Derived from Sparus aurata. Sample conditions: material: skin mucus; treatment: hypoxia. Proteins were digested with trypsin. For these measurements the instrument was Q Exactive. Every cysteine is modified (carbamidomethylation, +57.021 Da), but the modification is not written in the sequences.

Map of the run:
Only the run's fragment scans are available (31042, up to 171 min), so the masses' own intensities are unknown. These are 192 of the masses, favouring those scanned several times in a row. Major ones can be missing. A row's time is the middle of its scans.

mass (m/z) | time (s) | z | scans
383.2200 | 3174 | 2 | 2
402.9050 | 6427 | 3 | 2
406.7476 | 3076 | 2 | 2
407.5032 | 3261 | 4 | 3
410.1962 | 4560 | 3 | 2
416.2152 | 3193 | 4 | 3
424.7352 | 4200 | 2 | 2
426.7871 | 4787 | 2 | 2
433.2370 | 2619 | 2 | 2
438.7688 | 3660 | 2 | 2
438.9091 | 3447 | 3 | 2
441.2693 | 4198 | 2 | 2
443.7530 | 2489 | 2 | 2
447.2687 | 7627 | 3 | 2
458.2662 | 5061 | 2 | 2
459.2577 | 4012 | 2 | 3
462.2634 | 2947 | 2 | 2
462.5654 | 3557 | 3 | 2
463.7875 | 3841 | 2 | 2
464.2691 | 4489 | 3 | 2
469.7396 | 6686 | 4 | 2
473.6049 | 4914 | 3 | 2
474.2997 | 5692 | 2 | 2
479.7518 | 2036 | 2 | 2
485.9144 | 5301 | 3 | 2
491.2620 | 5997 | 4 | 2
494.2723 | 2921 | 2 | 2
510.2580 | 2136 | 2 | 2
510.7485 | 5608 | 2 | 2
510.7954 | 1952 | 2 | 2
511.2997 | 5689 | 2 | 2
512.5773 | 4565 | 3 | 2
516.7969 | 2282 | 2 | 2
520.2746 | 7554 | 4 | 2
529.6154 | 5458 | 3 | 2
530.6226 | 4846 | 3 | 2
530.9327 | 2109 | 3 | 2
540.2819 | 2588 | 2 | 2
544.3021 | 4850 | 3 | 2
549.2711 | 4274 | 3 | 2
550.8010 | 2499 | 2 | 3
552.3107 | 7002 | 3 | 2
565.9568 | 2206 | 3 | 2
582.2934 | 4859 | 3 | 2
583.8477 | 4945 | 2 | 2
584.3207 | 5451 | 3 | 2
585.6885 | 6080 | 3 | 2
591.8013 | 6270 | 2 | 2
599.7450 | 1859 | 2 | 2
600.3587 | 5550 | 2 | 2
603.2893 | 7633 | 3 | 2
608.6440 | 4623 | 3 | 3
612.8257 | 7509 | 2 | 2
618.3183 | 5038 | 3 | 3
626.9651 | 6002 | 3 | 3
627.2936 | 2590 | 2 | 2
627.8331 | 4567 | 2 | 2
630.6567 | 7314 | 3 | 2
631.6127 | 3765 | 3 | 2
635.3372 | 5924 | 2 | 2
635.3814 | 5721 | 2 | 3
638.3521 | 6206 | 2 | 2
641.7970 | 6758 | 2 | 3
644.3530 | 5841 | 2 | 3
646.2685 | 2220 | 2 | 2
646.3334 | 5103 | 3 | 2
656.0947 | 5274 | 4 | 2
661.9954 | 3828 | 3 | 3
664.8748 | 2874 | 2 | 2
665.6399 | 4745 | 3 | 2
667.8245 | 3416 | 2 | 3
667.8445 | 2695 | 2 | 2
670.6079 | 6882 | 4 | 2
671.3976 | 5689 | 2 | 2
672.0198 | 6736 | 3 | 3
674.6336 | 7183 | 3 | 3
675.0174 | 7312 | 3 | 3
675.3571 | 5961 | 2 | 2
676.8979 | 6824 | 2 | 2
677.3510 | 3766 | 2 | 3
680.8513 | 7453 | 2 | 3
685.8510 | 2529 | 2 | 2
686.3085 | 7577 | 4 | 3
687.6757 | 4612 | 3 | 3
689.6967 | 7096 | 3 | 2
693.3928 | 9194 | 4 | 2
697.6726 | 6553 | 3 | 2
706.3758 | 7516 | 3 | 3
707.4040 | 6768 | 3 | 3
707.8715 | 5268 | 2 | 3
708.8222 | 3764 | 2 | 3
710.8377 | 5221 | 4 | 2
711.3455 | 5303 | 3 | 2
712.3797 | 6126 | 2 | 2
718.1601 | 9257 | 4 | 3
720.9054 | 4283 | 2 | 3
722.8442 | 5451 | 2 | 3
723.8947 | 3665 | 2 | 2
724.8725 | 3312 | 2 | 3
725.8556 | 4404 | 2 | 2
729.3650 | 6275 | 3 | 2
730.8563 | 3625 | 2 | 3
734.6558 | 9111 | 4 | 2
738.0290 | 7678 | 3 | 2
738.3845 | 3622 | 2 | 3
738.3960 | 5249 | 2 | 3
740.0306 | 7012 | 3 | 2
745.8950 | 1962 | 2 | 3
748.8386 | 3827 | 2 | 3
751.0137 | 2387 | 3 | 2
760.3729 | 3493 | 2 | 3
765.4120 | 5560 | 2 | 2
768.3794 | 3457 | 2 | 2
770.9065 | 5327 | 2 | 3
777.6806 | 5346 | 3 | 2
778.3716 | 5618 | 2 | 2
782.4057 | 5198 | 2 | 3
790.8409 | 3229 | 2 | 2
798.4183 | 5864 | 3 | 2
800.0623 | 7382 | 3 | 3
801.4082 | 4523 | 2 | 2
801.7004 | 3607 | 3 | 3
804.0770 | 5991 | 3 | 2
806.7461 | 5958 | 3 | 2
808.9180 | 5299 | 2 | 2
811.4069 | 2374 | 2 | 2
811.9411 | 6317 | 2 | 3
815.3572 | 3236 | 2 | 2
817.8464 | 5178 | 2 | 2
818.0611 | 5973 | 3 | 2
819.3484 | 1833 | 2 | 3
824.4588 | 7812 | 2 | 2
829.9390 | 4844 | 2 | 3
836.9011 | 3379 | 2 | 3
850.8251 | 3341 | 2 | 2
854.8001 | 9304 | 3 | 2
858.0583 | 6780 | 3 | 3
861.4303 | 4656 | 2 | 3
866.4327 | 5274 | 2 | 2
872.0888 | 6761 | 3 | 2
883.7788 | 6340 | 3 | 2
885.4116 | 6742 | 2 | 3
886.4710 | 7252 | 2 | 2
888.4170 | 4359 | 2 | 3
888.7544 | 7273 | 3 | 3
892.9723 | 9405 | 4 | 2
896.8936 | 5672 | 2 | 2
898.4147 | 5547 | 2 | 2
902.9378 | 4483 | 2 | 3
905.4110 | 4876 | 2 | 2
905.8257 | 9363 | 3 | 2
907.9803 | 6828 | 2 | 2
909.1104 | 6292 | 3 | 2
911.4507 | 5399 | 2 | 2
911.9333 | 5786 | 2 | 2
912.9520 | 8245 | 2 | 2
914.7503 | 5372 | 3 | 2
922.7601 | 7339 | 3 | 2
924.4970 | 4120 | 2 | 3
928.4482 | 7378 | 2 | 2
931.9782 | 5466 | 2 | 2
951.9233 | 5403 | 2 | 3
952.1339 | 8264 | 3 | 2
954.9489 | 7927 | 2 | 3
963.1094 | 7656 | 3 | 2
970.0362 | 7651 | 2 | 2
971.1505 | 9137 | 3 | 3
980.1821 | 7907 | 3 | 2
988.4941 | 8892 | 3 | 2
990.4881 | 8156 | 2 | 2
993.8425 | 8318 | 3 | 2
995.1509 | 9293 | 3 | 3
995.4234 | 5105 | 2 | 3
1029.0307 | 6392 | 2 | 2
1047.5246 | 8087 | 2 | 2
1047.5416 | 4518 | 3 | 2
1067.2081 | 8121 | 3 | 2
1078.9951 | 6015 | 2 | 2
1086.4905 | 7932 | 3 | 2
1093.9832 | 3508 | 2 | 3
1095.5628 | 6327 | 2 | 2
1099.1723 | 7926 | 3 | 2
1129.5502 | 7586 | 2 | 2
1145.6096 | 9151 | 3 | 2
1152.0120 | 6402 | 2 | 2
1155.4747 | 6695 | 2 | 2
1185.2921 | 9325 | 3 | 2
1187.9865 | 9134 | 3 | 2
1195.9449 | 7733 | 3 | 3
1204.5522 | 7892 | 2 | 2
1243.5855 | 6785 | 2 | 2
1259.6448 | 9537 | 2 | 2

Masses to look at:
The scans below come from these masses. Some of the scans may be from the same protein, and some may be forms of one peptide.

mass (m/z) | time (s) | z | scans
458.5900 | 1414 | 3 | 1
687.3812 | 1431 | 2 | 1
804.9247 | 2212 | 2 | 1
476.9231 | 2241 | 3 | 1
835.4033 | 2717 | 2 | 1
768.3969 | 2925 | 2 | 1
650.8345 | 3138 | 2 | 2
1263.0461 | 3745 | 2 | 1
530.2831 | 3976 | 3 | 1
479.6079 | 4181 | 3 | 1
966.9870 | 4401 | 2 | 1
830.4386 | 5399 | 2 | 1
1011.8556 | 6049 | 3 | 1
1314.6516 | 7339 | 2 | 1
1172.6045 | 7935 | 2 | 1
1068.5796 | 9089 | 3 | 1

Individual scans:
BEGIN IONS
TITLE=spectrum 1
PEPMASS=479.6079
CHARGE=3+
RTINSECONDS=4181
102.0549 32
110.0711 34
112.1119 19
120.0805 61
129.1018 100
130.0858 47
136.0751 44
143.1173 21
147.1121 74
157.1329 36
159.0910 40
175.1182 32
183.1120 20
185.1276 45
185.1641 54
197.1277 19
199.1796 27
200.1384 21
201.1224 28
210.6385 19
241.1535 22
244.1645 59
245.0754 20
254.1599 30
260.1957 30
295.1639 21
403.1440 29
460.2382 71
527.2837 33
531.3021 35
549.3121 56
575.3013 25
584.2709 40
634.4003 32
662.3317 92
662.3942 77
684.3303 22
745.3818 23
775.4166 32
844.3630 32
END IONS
Explained peaks: {"Imm-E": 102.0549, "y1-H2O": 129.1018, "y1-NH3": 130.0858, "y1": 147.1121, "b2": 254.1599, "y2": 260.1957, "internal SADE": 403.1440, "b5-H2O": 531.3021, "b5": 549.3121, "y5": 575.3013, "a6": 634.4003, "y6": 662.3317, "b6": 662.3942, "y7": 775.4166}
Top hit: PRPPTLLSADEIK
ID confidence: secure, 99%
Could also be: none

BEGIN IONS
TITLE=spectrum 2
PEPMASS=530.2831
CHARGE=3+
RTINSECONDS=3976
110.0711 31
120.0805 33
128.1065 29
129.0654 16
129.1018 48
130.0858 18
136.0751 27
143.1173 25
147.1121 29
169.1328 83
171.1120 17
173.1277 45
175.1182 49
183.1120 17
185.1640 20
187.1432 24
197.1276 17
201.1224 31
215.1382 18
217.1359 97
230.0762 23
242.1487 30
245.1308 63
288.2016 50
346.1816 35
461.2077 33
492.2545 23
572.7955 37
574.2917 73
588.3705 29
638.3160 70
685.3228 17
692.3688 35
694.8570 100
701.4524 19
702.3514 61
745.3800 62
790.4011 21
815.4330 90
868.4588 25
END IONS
Explained peaks: {"a2": 173.1277, "y1": 175.1182, "b2-H2O": 183.1120, "b2": 201.1224, "y2": 288.2016, "y9++": 572.7955, "y10++": 638.3160, "y11++": 694.8570, "y12++": 745.3800, "y7-NH3": 868.4588}
Top hit: VTLMQMPSRQEIR
ID confidence: secure, 99%
Could also be: none

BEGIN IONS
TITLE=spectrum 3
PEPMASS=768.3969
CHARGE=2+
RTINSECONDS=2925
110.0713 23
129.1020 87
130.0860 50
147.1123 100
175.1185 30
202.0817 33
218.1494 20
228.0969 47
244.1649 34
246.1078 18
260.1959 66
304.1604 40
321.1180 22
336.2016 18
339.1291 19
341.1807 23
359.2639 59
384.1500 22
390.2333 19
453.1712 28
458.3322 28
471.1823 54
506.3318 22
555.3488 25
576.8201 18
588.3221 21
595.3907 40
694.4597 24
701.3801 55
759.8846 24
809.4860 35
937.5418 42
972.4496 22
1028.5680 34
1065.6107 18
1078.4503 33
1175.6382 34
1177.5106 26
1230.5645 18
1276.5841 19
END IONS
Explained peaks: {"Imm-H": 110.0713, "y1-H2O": 129.1020, "y1-NH3": 130.0860, "y1": 147.1123, "internal SN": 202.0817, "y2": 260.1959, "internal VHV": 336.2016, "y3": 359.2639, "b4": 384.1500, "b5-H2O": 453.1712, "y4": 458.3322, "b5": 471.1823, "y10++": 576.8201, "y5": 595.3907, "y6": 694.4597, "parent-NH3++": 759.8846, "y7": 809.4860, "y8": 937.5418, "y9": 1065.6107, "b10": 1078.4503, "b11": 1177.5106, "b12": 1276.5841}
Top hit: (pyro)-QASNSQQDVHVVLK
ID confidence: secure, 99%
Could also be: none
Apparently also in the isolation window: ASSIFGAAKPVDTAAK [z=2] - y2 218.1494, b3 246.1078, y4 390.2333, y7 701.3801, y11 1028.5680, y12 1175.6382

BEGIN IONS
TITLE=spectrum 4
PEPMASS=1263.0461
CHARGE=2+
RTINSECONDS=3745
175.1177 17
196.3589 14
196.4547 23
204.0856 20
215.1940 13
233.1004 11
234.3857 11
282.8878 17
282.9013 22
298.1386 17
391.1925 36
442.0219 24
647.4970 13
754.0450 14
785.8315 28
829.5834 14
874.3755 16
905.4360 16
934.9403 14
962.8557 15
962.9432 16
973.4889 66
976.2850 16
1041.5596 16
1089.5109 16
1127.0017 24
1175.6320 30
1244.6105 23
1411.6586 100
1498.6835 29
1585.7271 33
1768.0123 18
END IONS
Explained peaks: {"y1": 175.1177, "y3": 391.1925, "y19++": 962.9432, "y9": 973.4889, "y13": 1411.6586, "y14": 1498.6835, "y15": 1585.7271}
Top hit: SADPDDGPGQSSPPEDGPETVVSER
ID confidence: probable, 90%
Could also be: none

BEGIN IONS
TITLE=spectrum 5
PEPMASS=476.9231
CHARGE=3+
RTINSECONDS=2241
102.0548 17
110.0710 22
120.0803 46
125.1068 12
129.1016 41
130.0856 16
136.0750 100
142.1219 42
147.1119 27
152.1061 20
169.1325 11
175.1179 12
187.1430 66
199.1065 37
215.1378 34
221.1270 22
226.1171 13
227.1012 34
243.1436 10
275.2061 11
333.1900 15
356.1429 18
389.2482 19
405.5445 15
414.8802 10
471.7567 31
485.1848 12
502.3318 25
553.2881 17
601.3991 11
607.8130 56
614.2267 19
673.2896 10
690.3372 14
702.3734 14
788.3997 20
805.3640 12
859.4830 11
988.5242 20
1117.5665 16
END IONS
Explained peaks: {"Imm-E": 102.0548, "y1-H2O": 129.1016, "y1-NH3": 130.0856, "y1": 147.1119, "a2": 187.1430, "b2": 215.1378, "y2": 275.2061, "internal PEE": 356.1429, "y3": 389.2482, "y10+++": 405.5445, "internal PEEE": 485.1848, "y4": 502.3318, "y5": 601.3991, "y10++": 607.8130, "internal PEEEE": 614.2267, "y7": 859.4830, "y8": 988.5242, "y9": 1117.5665}
Top hit: LTPEEEEVLNKK
ID confidence: secure, 99%
Could also be: none

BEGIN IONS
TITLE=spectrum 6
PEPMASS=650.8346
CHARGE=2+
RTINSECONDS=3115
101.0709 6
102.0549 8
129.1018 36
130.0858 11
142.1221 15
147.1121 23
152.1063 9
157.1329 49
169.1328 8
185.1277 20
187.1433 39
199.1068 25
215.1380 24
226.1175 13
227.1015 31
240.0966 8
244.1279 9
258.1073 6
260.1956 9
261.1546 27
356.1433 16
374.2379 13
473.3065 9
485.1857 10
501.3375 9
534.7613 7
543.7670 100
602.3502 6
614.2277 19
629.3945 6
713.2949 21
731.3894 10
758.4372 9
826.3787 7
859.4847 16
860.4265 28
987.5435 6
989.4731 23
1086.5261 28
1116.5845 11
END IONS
Relative to scan 5, this peptide measures about 128.09 Da lighter. Recurring here: that scan's b2 and y1. Moved by the same mass: that scan's y3 to 261.1546 (y2 here), y4 to 374.2379 (y3 here), y5 to 473.3065 (y4 here), y7 to 731.3894 (y6 here), y8 to 860.4265 (y7 here).
Explained peaks: {"Imm-E": 102.0549, "y1-H2O": 129.1018, "y1-NH3": 130.0858, "y1": 147.1121, "a2": 187.1433, "internal TP": 199.1068, "b2": 215.1380, "internal PE": 227.1015, "y2-NH3": 244.1279, "y2": 261.1546, "internal PEE": 356.1433, "y3": 374.2379, "y4": 473.3065, "internal PEEE": 485.1857, "y9-H2O++": 534.7613, "y9++": 543.7670, "y5": 602.3502, "internal PEEEE": 614.2277, "internal PEEEEV": 713.2949, "y6": 731.3894, "y7": 860.4265, "y8": 989.4731, "y9": 1086.5261}
Top hit: LTPEEEEVLNK
ID confidence: secure, 99%
Could also be: none
Apparently also in the isolation window: AIEQTEQLQLK [z=2] - b2 185.1277, y2 260.1956, y4 501.3375, y5 629.3945, y6 758.4372, y7 859.4847, y8 987.5435, y9 1116.5845

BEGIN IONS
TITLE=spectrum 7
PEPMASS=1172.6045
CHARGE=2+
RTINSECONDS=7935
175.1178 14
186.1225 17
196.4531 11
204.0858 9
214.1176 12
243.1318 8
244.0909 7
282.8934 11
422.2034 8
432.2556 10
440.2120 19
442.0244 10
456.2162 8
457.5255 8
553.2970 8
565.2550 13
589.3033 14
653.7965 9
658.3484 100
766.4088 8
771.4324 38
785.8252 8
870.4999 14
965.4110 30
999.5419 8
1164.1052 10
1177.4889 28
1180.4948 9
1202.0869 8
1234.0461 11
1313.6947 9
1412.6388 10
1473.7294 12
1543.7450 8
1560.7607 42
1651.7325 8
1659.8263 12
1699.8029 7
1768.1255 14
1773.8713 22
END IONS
Explained peaks: {"y1": 175.1178, "internal NV-CO": 186.1225, "internal NV": 214.1176, "b2": 243.1318, "y4": 432.2556, "b4-H2O": 440.2120, "b5-H2O": 553.2970, "y6": 658.3484, "b7-H2O": 766.4088, "y7": 771.4324, "y8": 870.4999, "y9": 999.5419, "y12": 1313.6947, "y13": 1473.7294, "y14-NH3": 1543.7450, "y14": 1560.7607, "y15": 1659.8263, "y16": 1773.8713}
Top hit: ELNTLNVSCNSLEVLPEGLSR
ID confidence: probable, 90%
Could also be: none

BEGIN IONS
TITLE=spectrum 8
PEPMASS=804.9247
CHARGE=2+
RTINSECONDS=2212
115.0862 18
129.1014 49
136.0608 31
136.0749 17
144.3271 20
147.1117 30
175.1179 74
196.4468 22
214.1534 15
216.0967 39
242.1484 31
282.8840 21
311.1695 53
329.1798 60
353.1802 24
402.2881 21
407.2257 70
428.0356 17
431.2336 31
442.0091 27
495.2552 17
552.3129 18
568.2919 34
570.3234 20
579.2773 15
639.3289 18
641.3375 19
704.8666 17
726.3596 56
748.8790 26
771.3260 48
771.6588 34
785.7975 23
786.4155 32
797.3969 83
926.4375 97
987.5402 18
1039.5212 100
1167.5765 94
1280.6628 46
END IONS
Explained peaks: {"y1": 175.1179, "internal QL-CO": 214.1534, "internal SQ": 216.0967, "internal QL": 242.1484, "b3-H2O": 311.1695, "b3": 329.1798, "y3": 431.2336, "b5-H2O": 552.3129, "y4": 568.2919, "b5": 570.3234, "y5": 639.3289, "y12++": 704.8666, "y6": 726.3596, "y7": 797.3969, "y8": 926.4375, "y9": 1039.5212, "y10": 1167.5765, "y11": 1280.6628}
Top hit: LSQLQLEASAHQQR
ID confidence: secure, 99%
Could also be: none

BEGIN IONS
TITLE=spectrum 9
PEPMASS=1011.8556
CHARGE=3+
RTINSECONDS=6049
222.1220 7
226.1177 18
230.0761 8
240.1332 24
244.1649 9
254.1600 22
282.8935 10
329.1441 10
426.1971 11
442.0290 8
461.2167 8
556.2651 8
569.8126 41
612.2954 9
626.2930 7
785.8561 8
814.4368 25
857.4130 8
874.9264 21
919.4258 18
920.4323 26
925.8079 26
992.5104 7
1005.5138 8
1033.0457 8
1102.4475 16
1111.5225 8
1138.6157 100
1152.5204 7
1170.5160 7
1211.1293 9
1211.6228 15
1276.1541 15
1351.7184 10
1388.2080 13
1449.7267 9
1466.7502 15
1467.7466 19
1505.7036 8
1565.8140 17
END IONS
Explained peaks: {"internal PQ": 226.1177, "internal DN": 230.0761, "b2-H2O": 240.1332, "internal QEA": 329.1441, "internal PQEA": 426.1971, "y10++": 569.8126, "b5": 612.2954, "b12-H2O++": 626.2930, "y7": 814.4368, "y26+++": 925.8079, "parent-H2O+++": 1005.5138, "y19++": 1033.0457, "y10": 1138.6157, "b11-H2O": 1152.5204, "b11": 1170.5160, "y23++": 1211.1293, "y23++ iso1": 1211.6228, "y12": 1351.7184, "y26++": 1388.2080, "b14-H2O": 1449.7267, "y13": 1466.7502, "y13 iso1": 1467.7466, "y14": 1565.8140}
Top hit: EKPQEADGIDSVVVVDNVPQVGPERLDK isolated at M+1
ID confidence: probable, 90%
Could also be: none

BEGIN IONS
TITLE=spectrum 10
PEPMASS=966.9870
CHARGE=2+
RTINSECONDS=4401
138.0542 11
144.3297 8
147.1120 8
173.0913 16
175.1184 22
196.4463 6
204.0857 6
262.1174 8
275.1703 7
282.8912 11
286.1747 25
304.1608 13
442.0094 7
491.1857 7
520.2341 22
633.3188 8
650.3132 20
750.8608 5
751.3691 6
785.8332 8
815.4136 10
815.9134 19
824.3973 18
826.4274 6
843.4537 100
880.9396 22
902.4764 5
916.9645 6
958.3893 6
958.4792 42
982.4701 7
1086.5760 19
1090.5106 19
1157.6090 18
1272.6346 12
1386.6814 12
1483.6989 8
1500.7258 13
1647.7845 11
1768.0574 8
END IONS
Explained peaks: {"b2": 173.0913, "y1": 175.1184, "internal FN": 262.1174, "b3": 286.1747, "y2": 304.1608, "internal FNND": 491.1857, "y4": 520.2341, "y5": 633.3188, "y13++": 750.8608, "y13++ iso1": 751.3691, "b15++": 815.4136, "b15++ iso1": 815.9134, "y14++": 824.3973, "y7-NH3": 826.4274, "y7": 843.4537, "y15++": 880.9396, "y8": 958.4792, "y9": 1086.5760, "b10": 1090.5106, "y10": 1157.6090, "y11": 1272.6346, "y12": 1386.6814, "y13-NH3": 1483.6989, "y13": 1500.7258, "y14": 1647.7845}
Top hit: TAIFNNDAKDPIISEER
ID confidence: secure, 99%
Could also be: none

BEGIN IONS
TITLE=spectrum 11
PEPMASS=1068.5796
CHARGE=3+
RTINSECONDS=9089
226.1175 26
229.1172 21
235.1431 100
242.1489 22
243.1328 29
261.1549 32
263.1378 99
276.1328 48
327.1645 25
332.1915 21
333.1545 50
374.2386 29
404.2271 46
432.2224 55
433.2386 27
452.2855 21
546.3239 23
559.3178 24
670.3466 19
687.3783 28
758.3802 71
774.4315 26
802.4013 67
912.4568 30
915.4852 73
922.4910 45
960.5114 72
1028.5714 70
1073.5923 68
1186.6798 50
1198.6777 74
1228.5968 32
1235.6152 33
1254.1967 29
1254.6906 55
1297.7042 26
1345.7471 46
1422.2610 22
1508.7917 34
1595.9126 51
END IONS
Explained peaks: {"a2": 235.1431, "b2": 263.1378, "y3": 332.1915, "y4": 433.2386, "y5": 546.3239, "y7": 774.4315, "y8": 960.5114, "y9": 1073.5923, "y10": 1186.6798, "y22++": 1254.1967, "y22++ iso1": 1254.6906, "y23++": 1297.7042, "y14": 1595.9126}
Top hit: YVVTFSPLLDTKEDPQAIIIWDILTGQK
ID confidence: probable, 90%
Could also be: none

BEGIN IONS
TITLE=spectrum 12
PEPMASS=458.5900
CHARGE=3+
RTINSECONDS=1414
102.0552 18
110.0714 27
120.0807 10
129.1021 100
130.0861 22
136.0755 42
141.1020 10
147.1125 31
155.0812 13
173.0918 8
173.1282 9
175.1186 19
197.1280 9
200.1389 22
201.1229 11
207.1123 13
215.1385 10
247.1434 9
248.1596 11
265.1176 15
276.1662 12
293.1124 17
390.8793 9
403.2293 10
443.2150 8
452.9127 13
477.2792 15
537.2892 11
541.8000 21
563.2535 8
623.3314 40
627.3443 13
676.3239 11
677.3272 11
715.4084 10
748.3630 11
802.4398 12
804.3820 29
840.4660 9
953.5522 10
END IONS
Explained peaks: {"Imm-E": 102.0552, "y1-H2O": 129.1021, "y1-NH3": 130.0861, "Imm-Y": 136.0755, "y1": 147.1125, "y3-NH3++": 173.0918, "y2": 248.1596, "parent-NH3+++": 452.9127, "y9++": 477.2792, "y10++": 541.8000, "y11++": 623.3314, "y6": 627.3443, "y8": 840.4660, "y9": 953.5522}
Top hit: KYELGRPPANTK
ID confidence: secure, 99%
Could also be: none

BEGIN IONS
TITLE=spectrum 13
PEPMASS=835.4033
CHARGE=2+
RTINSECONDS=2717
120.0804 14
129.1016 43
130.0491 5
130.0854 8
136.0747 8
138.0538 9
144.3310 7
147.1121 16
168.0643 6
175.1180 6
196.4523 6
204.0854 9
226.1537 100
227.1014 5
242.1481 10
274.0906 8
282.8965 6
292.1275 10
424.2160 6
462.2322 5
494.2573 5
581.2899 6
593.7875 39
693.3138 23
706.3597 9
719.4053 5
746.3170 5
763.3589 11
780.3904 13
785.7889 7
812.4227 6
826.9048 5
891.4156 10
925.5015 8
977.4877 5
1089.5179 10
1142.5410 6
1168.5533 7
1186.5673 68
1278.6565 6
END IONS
Explained peaks: {"y1-H2O": 129.1016, "b1": 130.0491, "y1-NH3": 130.0854, "Imm-Y": 136.0747, "y1": 147.1121, "internal PK": 226.1537, "internal EP": 227.1014, "y3": 424.2160, "internal PPTPT": 494.2573, "b5": 581.2899, "y11++": 593.7875, "y6": 693.3138, "y13++": 706.3597, "y8": 891.4156, "b9": 977.4877, "y10": 1089.5179, "y11-H2O": 1168.5533, "y11": 1186.5673}
Top hit: (ac)-SEPKPPTPTPGDNYK
ID confidence: secure, 99%
Could also be: none

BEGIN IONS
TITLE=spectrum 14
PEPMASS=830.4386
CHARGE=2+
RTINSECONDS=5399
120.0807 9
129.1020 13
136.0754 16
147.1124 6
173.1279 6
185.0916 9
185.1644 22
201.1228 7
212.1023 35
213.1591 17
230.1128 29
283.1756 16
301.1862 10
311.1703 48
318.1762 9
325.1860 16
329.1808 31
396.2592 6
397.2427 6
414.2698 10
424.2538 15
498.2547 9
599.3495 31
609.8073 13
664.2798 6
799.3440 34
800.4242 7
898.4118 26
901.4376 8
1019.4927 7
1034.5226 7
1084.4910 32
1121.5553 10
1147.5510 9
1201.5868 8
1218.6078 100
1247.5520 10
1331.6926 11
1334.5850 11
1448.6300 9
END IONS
Explained peaks: {"Imm-F": 120.0807, "y1-H2O": 129.1020, "y1": 147.1124, "internal TV-CO": 173.1279, "internal PS": 185.0916, "internal TV": 201.1228, "b3-H2O": 212.1023, "b3": 230.1128, "a4": 301.1862, "b4-H2O": 311.1703, "y3": 318.1762, "b4": 329.1808, "internal VLPS": 397.2427, "b5-H2O": 424.2538, "y6": 599.3495, "y12++": 609.8073, "y8": 800.4242, "y10": 1034.5226, "y11": 1121.5553, "y12-NH3": 1201.5868, "y12": 1218.6078, "y13": 1331.6926}
Top hit: GATVLPSSFSNPALGNK
ID confidence: secure, 99%
Could also be: none
Apparently also in the isolation window: VLNSYWVGEDSTYK [z=2] - b2 213.1591, y4 498.2547, y7 799.3440, y8 898.4118, y9 1084.4910, y10 1247.5520, y11 1334.5850, y12 1448.6300

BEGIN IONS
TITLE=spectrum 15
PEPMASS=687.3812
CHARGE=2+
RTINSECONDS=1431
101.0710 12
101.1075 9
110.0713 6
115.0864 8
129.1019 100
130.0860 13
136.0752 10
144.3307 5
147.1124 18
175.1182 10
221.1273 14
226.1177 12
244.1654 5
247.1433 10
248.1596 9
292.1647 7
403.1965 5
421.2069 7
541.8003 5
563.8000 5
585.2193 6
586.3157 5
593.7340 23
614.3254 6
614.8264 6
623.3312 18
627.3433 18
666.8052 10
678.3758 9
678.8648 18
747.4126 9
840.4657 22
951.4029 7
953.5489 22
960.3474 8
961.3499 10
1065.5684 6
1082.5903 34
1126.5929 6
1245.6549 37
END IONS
Same neutral mass as scan 12, in a different charge state and at about the same time. Shared peaks include that scan's y1, y2, y6, y8, y9, y10++ and y11++.
Explained peaks: {"a1": 101.1075, "y1-H2O": 129.1019, "y1-NH3": 130.0860, "Imm-Y": 136.0752, "y1": 147.1124, "y2": 248.1596, "b2": 292.1647, "b3-H2O": 403.1965, "b3": 421.2069, "y10++": 541.8003, "b10++": 563.8000, "b11++": 614.3254, "b11++ iso1": 614.8264, "y11++": 623.3312, "y6": 627.3433, "parent-H2O++": 678.3758, "parent-NH3++": 678.8648, "b6": 747.4126, "y8": 840.4657, "y9": 953.5489, "y10-NH3": 1065.5684, "y10": 1082.5903, "b10": 1126.5929, "y11": 1245.6549}
Top hit: KYELGRPPANTK
ID confidence: secure, 99%
Could also be: none

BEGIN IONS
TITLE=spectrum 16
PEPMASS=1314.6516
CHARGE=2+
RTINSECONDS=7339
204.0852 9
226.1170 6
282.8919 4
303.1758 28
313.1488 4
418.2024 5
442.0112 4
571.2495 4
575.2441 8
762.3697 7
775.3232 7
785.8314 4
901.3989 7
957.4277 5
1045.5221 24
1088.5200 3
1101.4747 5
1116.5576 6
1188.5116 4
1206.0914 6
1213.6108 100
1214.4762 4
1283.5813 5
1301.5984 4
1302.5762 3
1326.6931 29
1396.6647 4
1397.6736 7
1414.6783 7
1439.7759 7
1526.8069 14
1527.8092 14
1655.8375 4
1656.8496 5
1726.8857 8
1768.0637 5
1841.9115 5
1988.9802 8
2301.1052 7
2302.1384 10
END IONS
Explained peaks: none made
Top hit: no confident match
Some peaks fit a peptide that may have been co-isolated: TPQPSQFDAESILPAPSVTGSVDGAR [z=2] - y3 303.1758, y4 418.2024, y8 762.3697, b8 901.3989, y11 1045.5221, y12 1116.5576, b11 1188.5116, y13 1213.6108, b12 1301.5984, y14 1326.6931, b13 1414.6783, y15 1439.7759, y18 1726.8857, y20 1988.9802

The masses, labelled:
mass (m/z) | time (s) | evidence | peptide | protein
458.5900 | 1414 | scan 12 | KYELGRPPANTK | RPS8
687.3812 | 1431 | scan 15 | KYELGRPPANTK | RPS8
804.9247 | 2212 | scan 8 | LSQLQLEASAHQQR | FKBP15
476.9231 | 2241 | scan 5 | LTPEEEEVLNKK | RPS8
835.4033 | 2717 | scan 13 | (ac)-SEPKPPTPTPGDNYK | OSBP
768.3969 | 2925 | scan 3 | (pyro)-QASNSQQDVHVVLK | NSFL1C
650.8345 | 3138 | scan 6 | LTPEEEEVLNK | RPS8
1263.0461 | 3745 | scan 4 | SADPDDGPGQSSPPEDGPETVVSER | FKBP15
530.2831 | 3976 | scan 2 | VTLMQMPSRQEIR | EIF3B
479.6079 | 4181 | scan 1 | PRPPTLLSADEIK | EIF3B
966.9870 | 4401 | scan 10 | TAIFNNDAKDPIISEER | EIF3B
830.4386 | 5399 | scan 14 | GATVLPSSFSNPALGNK | OSBP
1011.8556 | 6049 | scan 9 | EKPQEADGIDSVVVVDNVPQVGPERLDK isolated at M+1 | EIF3B
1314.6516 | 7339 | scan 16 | not assigned | -
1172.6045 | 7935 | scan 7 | ELNTLNVSCNSLEVLPEGLSR | LRRC47
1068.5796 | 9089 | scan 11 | YVVTFSPLLDTKEDPQAIIIWDILTGQK | EIF3B

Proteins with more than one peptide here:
- Scans 1, 2, 9, 10 and 11: 5 peptides of Eukaryotic translation initiation factor 3 subunit B (EIF3B, A0A671UYD8). These scans cover residues 30-57, 171-187, 242-269, 348-360 and 561-573 of its 668 residues.
- Scans 4 and 8: 2 peptides of peptidylprolyl isomerase (FKBP15, A0A671YV90). These scans cover residues 745-758 and 1192-1216 of its 1329 residues.
- Scans 5, 6, 12 and 15: 3 peptides of 40S ribosomal protein S8 (RPS8, A0A671WHK1). These scans cover residues 56-67 and 159-170 of its 238 residues.
- Scans 13 and 14: 2 peptides of Oxysterol-binding protein (OSBP, A0A671YCF2). These scans cover residues 2-16 and 256-272 of its 762 residues.